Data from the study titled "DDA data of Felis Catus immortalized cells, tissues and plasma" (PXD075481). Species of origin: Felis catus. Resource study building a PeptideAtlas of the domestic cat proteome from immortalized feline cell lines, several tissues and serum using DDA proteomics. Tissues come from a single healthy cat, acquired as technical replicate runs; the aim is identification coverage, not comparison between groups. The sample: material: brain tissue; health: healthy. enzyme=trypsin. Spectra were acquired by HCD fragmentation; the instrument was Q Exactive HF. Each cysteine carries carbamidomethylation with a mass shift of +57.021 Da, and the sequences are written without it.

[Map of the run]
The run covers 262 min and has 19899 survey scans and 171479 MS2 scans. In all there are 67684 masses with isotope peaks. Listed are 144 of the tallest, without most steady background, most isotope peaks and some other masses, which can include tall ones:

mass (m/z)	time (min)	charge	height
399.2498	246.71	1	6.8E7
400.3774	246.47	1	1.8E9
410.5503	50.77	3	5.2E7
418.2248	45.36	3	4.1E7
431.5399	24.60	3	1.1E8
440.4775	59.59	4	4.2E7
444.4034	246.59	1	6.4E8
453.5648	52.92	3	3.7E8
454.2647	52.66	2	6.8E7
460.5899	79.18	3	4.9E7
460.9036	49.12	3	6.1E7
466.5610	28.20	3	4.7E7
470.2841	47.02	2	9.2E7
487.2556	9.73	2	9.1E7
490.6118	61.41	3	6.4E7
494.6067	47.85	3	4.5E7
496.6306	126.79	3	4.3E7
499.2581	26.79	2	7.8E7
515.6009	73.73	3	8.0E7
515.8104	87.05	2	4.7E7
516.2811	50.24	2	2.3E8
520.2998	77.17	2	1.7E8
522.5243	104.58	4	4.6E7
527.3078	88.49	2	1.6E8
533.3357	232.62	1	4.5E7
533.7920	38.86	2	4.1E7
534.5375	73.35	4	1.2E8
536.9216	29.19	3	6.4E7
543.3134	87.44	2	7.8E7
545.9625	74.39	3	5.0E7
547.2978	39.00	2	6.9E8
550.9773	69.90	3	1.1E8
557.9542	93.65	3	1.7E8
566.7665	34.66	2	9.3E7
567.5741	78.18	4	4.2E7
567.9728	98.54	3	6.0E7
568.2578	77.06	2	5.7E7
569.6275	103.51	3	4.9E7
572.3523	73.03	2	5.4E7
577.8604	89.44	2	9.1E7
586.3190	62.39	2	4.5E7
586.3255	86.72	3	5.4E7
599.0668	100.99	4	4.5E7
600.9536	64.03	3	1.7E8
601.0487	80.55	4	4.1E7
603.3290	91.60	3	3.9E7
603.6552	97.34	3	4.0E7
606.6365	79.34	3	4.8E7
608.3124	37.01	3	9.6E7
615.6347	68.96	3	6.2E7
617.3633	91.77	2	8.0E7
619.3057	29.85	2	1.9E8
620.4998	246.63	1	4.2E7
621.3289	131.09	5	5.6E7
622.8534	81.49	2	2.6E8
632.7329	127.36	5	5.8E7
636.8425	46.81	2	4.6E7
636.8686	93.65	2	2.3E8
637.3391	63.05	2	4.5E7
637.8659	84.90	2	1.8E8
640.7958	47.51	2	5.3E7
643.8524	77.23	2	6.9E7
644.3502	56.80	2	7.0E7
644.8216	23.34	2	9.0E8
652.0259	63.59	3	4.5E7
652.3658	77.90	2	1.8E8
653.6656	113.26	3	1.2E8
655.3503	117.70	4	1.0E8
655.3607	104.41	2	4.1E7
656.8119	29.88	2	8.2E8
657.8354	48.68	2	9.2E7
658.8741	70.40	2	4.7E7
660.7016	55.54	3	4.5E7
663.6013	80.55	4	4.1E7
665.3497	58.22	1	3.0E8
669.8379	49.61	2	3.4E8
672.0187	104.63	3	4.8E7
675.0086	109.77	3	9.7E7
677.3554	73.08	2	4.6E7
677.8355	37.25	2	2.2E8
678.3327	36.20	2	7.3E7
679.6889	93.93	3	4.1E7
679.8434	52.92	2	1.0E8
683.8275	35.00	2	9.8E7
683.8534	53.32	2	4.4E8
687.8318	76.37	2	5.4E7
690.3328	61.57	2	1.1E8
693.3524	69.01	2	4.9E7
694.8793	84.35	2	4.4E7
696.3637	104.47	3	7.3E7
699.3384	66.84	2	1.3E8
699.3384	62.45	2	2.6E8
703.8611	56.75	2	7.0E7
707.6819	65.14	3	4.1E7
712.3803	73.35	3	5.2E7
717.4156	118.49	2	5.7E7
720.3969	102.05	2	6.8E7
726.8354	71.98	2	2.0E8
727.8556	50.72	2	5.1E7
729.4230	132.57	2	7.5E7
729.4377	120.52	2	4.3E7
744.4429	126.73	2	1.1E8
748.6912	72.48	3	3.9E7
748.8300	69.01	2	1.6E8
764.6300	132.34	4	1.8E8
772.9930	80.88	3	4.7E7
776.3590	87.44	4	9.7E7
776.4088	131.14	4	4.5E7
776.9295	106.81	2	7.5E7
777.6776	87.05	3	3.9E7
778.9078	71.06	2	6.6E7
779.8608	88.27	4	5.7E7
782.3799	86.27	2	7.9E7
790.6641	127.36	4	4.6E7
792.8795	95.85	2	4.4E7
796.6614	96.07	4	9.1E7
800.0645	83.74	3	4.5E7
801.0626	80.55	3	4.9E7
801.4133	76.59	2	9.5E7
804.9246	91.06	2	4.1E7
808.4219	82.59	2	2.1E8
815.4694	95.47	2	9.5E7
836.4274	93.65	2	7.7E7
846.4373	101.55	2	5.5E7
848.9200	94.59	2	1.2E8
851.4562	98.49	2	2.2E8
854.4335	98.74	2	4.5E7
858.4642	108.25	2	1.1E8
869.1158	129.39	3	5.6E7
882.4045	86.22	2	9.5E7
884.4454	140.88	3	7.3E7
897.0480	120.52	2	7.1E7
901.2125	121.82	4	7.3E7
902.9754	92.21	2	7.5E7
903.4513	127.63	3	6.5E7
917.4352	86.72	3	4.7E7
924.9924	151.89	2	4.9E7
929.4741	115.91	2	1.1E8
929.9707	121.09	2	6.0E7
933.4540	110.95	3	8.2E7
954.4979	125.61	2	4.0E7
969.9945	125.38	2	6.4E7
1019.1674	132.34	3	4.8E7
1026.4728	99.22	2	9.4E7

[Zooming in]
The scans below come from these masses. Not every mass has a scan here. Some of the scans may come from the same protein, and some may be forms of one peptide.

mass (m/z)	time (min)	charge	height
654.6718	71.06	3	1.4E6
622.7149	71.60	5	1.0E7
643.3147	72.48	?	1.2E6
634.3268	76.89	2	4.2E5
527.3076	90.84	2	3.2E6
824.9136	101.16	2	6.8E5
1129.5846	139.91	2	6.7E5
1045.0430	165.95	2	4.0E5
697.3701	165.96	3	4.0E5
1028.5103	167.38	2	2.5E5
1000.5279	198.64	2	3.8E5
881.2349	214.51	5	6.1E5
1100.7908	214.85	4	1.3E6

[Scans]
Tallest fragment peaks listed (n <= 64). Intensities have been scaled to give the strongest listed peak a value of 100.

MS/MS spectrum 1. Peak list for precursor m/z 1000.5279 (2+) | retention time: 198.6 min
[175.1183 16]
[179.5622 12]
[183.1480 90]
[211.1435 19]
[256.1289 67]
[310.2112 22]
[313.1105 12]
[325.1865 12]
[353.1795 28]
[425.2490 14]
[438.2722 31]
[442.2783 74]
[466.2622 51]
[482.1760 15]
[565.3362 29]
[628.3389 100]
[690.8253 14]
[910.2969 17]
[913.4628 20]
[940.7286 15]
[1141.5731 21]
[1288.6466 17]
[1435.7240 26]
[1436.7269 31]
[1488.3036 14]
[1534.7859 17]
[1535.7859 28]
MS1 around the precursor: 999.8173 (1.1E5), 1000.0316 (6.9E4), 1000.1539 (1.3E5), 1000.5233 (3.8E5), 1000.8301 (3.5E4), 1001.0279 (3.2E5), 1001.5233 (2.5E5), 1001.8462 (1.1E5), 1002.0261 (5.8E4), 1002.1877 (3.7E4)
Candidate: [Acetyl]-VNPIVFFDIAVDGEPLGR
Reliability: 99%
Protein: Peptidyl-prolyl cis-trans isomerase A (PPIA, Q8HXS3)
Fragment annotation:
175.1183 → y1
442.2783 → y4
628.3389 → y6
913.4628 → y9
1141.5731 → y11
1288.6466 → y12
1435.7240 → y13
1534.7859 → y14
256.1289 → b2
353.1795 → b3
466.2622 → b4
565.3362 → b5
425.2490 → y4-NH3
325.1865 → a3
438.2722 → a4
183.1480 → int PI-CO
211.1435 → int PI
310.2112 → int PIV
1436.7269 → y13 isotope
1535.7859 → y14 isotope

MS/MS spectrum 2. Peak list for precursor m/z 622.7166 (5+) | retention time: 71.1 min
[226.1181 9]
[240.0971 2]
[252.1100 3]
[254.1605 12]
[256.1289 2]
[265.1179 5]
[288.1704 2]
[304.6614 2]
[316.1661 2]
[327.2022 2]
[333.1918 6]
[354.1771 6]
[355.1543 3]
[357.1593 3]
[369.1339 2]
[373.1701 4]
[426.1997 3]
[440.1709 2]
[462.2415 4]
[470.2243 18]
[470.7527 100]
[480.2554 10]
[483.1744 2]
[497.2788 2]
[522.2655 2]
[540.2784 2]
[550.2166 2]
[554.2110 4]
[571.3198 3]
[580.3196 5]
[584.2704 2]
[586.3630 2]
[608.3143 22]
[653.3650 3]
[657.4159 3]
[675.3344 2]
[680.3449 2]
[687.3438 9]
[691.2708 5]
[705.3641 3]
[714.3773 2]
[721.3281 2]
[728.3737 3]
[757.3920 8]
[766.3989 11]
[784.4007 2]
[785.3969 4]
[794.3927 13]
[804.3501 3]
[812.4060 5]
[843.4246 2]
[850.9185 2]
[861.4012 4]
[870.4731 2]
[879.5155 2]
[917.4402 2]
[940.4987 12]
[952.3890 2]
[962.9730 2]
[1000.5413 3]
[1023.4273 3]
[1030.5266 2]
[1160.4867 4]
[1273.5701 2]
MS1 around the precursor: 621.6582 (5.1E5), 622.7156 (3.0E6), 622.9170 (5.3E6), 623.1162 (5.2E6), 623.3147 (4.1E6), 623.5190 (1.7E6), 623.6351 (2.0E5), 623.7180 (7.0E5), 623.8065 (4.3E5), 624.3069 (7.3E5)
Candidate: MPQQSVLLLHACAHNPTGVDPRPEQWK
Reliability: 60%
Competing matches: something unlisted 40%
Protein: Aspartate aminotransferase (GOT2, A0ABI7W0V2), if the peptide is right
Fragment annotation:
333.1918 → y2
687.3438 → y5
940.4987 → y7
470.7527 → y7^2+
705.3641 → y12^2+
357.1593 → b3
784.4007 → b7
850.9185 → b15^2+
316.1661 → y2-NH3
462.2415 → y7-NH3^2+
226.1181 → int PQ
252.1100 → int HN
254.1605 → int PR
256.1289 → int PTG
354.1771 → int PQQ
369.1339 → int HAC
373.1701 → int TGVD
440.1709 → int HACA
470.2243 → int PTGVD
480.2554 → int PRPE
483.1744 → int CAHN
540.2784 → int PQQSV
608.3143 → int PRPEQ
653.3650 → int PQQSVL
794.3927 → int PRPEQW

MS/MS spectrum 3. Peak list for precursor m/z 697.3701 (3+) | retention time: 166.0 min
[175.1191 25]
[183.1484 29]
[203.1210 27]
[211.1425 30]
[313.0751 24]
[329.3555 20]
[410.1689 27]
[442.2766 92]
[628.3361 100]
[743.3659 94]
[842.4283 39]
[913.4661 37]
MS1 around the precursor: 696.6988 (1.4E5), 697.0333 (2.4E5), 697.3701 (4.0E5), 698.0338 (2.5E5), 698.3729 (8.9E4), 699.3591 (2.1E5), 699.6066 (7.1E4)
Candidate: MVNPIVFFDIAVDGEPLGR selected as M+1
Reliability: 85%
Competing matches: something unlisted 15%
Protein: Peptidyl-prolyl cis-trans isomerase A (PPIA, Q8HXS3)
Fragment annotation:
175.1191 → y1
442.2766 → y4
628.3361 → y6
743.3659 → y7
842.4283 → y8
913.4661 → y9
203.1210 → a2
183.1484 → int PI-CO
211.1425 → int PI
410.1689 → int FFD

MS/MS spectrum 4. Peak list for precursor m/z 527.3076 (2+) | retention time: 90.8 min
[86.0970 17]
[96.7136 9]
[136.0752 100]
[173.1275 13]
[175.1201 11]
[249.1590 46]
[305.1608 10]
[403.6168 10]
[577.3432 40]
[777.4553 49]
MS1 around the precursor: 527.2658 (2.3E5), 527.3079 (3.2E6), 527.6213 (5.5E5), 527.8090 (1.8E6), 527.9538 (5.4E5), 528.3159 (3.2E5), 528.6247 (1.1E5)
Candidate: KFLTRMTR selected as M+1
Reliability: 35%
Competing matches: something unlisted 65%
Protein: ENTH domain-containing protein (PICALM, A0ABI7YYW7), if the peptide is right
Fragment annotation:
175.1201 → y1
777.4553 → b6
86.0970 → immonium L/I

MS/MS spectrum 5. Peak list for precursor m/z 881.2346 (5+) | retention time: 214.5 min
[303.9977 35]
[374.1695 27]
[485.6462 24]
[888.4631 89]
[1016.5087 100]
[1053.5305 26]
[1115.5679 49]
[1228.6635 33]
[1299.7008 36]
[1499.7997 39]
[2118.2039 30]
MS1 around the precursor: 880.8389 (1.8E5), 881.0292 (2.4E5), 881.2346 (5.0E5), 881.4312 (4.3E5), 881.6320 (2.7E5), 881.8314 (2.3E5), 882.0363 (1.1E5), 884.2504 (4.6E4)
Candidate: FDESKEIAESSMFNLLEMDIEQVSQLSALVQAQLEYHK selected as M+2
Reliability: 50%
Competing matches: FDESKEIAESSMFN[Deamidated]LLEMDIEQVSQLSALVQAQLEYHK selected as M+1 5%; something unlisted 45%
The extra dalton could be deamidation or an isotope peak.
Protein: SH3 domain containing GRB2 like 2, endophilin A1 (SH3GL2, A0ABI7Y6W3), if the peptide is right
Fragment annotation (top candidate):
888.4631 → y7
1016.5087 → y8
1115.5679 → y9
1228.6635 → y10
1299.7008 → y11
1499.7997 → y13
374.1695 → int LEM

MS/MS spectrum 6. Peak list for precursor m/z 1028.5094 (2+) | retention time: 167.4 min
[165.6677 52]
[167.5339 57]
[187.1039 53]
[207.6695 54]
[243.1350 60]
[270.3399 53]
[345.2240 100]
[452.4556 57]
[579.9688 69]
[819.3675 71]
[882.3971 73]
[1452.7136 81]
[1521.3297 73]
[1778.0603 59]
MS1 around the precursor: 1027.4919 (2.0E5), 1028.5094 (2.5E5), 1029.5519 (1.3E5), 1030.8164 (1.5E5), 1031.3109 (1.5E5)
Candidate: ELFTLENTLLGYMADGLR
Reliability: 60%
Competing matches: something unlisted 40%
Protein: ADP-ribosyl cyclase/cyclic ADP-ribose hydrolase 1 (CD38, A0ABI7YHT3), if the peptide is right
Fragment annotation:
345.2240 → y3
882.3971 → y8
1452.7136 → y13
243.1350 → b2

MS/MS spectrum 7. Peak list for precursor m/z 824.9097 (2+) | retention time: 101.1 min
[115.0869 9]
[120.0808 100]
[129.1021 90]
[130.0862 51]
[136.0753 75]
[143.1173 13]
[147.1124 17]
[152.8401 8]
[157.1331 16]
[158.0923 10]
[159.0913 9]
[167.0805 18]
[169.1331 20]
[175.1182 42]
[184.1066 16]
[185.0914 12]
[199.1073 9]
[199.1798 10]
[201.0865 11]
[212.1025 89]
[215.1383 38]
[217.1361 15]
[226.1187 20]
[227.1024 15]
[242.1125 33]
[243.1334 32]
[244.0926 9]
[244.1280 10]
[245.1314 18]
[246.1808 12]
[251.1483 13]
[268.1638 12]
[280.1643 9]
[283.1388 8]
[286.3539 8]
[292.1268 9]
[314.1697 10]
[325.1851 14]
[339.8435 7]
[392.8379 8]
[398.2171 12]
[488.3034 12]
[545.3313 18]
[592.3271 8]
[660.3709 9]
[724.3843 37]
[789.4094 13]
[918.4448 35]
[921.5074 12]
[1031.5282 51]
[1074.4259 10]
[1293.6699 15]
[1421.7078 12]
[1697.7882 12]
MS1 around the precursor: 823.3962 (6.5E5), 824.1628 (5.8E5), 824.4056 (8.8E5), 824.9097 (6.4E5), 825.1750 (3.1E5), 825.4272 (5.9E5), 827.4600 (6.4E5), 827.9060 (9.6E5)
Candidate: LMMNQLEEDLVSAR
Reliability: 99%
Protein: Citron Rho-interacting kinase (CIT, A0ABI7ZPR8)
Fragment annotation:
175.1182 → y1
545.3313 → y5
660.3709 → y6
789.4094 → y7
918.4448 → y8
1031.5282 → y9
245.1314 → b2
158.0923 → y1-NH3
217.1361 → a2

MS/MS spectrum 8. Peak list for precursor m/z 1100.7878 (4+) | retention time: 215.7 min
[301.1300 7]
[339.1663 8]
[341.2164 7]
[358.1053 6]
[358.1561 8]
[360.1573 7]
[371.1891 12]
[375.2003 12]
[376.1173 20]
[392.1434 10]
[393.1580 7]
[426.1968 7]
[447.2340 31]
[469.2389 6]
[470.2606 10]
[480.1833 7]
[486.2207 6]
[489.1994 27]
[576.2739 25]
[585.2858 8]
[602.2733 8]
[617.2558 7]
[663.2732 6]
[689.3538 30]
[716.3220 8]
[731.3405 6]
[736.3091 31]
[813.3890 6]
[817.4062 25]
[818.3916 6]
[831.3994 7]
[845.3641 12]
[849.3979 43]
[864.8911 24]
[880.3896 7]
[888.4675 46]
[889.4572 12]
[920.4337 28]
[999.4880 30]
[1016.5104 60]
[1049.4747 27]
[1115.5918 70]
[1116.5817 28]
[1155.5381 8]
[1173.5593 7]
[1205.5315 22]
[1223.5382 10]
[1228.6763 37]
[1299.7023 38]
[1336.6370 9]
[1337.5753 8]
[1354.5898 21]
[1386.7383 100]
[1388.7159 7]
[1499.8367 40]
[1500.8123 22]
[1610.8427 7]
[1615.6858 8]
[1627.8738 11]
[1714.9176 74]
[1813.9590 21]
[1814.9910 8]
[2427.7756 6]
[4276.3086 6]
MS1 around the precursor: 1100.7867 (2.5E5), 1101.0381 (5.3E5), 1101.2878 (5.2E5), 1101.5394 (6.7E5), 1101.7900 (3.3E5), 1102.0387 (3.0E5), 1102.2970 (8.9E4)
Candidate: FDESKEIAESSMFNLLEMDIEQVSQLSALVQAQLEYHK
Reliability: 99%
Protein: SH3 domain containing GRB2 like 2, endophilin A1 (SH3GL2, A0ABI7Y6W3)
Fragment annotation:
447.2340 → y3
576.2739 → y4
689.3538 → y5
817.4062 → y6
888.4675 → y7
1016.5104 → y8
1115.5918 → y9
1228.6763 → y10
1299.7023 → y11
1386.7383 → y12
1499.8367 → y13
1627.8738 → y14
1714.9176 → y15
1813.9590 → y16
392.1434 → b3
736.3091 → b6
849.3979 → b7
920.4337 → b8
1049.4747 → b9
1223.5382 → b11
1354.5898 → b12
1615.6858 → b14
864.8911 → b15^2+
999.4880 → y8-NH3
1610.8427 → y14-NH3
831.3994 → b7-H2O
1205.5315 → b11-H2O
1337.5753 → b12-NH3
301.1300 → int YH
341.2164 → int NLL
358.1053 → int EMD-H2O
360.1573 → int MDI
371.1891 → int IEQ
375.2003 → int FNL
376.1173 → int EMD
393.1580 → int MFN
470.2606 → int NLLE
486.2207 → int DIEQ
489.1994 → int LEMD

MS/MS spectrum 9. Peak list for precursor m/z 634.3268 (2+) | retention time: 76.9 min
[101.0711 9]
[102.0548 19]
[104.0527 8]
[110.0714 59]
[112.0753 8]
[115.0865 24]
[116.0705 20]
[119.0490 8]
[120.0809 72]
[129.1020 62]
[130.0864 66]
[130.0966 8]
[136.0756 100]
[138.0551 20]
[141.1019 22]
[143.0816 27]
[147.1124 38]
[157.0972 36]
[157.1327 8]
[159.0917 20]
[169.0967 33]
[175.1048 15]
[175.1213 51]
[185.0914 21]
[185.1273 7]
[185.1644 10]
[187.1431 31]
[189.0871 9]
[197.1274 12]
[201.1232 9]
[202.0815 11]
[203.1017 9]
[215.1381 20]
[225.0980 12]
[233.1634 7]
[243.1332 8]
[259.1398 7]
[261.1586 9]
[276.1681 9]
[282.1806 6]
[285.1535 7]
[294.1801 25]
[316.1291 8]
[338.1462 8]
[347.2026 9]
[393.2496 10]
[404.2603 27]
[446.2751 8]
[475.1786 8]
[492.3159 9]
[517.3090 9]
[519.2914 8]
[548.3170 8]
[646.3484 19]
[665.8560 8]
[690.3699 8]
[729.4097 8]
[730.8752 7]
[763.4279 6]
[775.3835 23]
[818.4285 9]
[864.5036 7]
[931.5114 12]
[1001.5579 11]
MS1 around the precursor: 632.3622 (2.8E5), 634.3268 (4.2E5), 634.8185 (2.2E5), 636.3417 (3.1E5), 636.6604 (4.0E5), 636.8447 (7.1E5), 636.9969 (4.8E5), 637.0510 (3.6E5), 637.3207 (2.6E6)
Candidate: TTNSSWVVVFK
Reliability: 90%
Protein: ENTH domain-containing protein (PICALM, A0ABI7YYW7)
Fragment annotation:
147.1124 → y1
294.1801 → y2
393.2496 → y3
492.3159 → y4
203.1017 → b2
129.1020 → y1-H2O
130.0864 → y1-NH3
276.1681 → y2-H2O
185.0914 → b2-H2O
175.1048 → a2
120.0809 → immonium F
159.0917 → immonium W

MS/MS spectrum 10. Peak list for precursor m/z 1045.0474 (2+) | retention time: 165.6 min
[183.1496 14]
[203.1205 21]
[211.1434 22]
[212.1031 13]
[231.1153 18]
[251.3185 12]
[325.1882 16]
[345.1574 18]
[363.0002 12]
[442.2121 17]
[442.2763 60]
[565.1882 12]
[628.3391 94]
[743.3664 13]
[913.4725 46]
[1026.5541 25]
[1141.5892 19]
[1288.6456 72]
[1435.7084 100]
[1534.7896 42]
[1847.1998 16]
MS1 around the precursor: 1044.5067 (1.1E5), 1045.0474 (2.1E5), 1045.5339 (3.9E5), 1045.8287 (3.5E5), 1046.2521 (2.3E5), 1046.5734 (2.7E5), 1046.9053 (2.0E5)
Against scan 1, this peptide measures about 89.04 Da heavier. The peaks in common include that scan's y4, y6, y9, y11, y12, y13 and y14. Moved by the same mass: that scan's b3 to 442.2121 (b4 here).
Candidate: MVNPIVFFDIAVDGEPLGR
Reliability: 99%
Protein: Peptidyl-prolyl cis-trans isomerase A (PPIA, Q8HXS3)
Fragment annotation:
442.2763 → y4
628.3391 → y6
743.3664 → y7
913.4725 → y9
1026.5541 → y10
1141.5892 → y11
1288.6456 → y12
1435.7084 → y13
1534.7896 → y14
231.1153 → b2
345.1574 → b3
442.2121 → b4
203.1205 → a2
183.1496 → int PI-CO
211.1434 → int PI
212.1031 → int NP
325.1882 → int NPI

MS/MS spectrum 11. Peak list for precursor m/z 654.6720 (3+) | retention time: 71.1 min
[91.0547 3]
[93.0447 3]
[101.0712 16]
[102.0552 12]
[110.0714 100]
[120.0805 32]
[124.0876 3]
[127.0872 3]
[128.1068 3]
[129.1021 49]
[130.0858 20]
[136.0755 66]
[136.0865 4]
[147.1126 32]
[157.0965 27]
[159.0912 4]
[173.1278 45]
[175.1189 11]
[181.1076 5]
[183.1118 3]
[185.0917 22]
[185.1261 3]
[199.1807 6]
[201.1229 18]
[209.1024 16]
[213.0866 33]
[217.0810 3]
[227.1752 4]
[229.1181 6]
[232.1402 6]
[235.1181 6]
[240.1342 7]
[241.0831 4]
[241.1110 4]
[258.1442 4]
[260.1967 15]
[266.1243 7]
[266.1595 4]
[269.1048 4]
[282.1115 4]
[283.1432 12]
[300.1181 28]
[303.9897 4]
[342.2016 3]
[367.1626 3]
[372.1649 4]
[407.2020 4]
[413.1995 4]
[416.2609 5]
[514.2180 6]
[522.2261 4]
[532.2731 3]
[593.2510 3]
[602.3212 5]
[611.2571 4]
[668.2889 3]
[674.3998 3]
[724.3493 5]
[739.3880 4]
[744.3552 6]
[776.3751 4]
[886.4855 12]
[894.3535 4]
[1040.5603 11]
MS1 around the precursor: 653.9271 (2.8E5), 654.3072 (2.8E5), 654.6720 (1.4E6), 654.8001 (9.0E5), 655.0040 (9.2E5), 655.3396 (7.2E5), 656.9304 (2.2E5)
Candidate: SPDLLMHQGPPDTAEIIK
Reliability: 90%
Protein: Alpha-ketoglutarate dehydrogenase subunit 4 (KGD4, A0ABI7XYJ1)
Fragment annotation:
147.1126 → y1
260.1967 → y2
674.3998 → y6
886.4855 → y8
1040.5603 → y10
185.0917 → b2
300.1181 → b3
413.1995 → b4
129.1021 → y1-H2O
130.0858 → y1-NH3
776.3751 → b7-H2O
157.0965 → a2
342.2016 → int DLL
367.1626 → int GPPD
101.0712 → immonium Q
102.0552 → immonium E
110.0714 → immonium H

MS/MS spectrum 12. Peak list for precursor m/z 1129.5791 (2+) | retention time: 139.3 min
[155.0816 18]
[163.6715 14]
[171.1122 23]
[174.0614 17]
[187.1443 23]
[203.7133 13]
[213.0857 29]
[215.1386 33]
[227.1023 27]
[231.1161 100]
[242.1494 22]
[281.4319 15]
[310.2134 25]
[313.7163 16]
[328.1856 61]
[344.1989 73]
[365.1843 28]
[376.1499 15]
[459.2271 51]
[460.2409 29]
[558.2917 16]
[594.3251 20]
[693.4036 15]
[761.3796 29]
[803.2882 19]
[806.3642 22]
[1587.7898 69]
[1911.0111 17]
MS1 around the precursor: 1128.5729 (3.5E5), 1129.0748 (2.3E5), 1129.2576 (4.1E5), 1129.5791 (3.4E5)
Candidate: MVLVDLPGVINTVTSGMAPDTK
Reliability: 90%
Protein: Dynamin-like GTPase OPA1, mitochondrial (OPA1, A0ABI7ZJL2)
Fragment annotation:
460.2409 → y4
806.3642 → y8
1587.7898 → y16
231.1161 → b2
344.1989 → b3
558.2917 → b5
328.1856 → int LVD

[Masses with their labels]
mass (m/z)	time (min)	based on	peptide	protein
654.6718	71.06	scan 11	SPDLLMHQGPPDTAEIIK	KGD4
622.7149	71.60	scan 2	MPQQSVLLLHACAHNPTGVDPRPEQWK (uncertain)	GOT2, if the peptide is right
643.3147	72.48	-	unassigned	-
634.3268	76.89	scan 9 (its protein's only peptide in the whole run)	TTNSSWVVVFK	PICALM (rests on one peptide)
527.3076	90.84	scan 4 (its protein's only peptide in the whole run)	KFLTRMTR selected as M+1 (only a guess)	PICALM, if the peptide is right (rests on one peptide)
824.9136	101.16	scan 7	LMMNQLEEDLVSAR	CIT
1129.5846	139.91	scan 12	MVLVDLPGVINTVTSGMAPDTK	OPA1
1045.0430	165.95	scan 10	MVNPIVFFDIAVDGEPLGR	PPIA
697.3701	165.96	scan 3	MVNPIVFFDIAVDGEPLGR selected as M+1	PPIA
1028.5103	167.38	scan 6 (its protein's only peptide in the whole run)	ELFTLENTLLGYMADGLR (uncertain)	CD38, if the peptide is right (rests on one peptide)
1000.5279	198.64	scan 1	[Acetyl]-VNPIVFFDIAVDGEPLGR	PPIA
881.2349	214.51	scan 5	FDESKEIAESSMFNLLEMDIEQVSQLSALVQAQLEYHK selected as M+2 (only a guess)	SH3GL2, if the peptide is right
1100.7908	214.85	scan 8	FDESKEIAESSMFNLLEMDIEQVSQLSALVQAQLEYHK	SH3GL2

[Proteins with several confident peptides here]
- Scans 1, 3 and 10: 2 peptides of Peptidyl-prolyl cis-trans isomerase A (PPIA, Q8HXS3). These scans cover residues 1-19 of its 164 residues.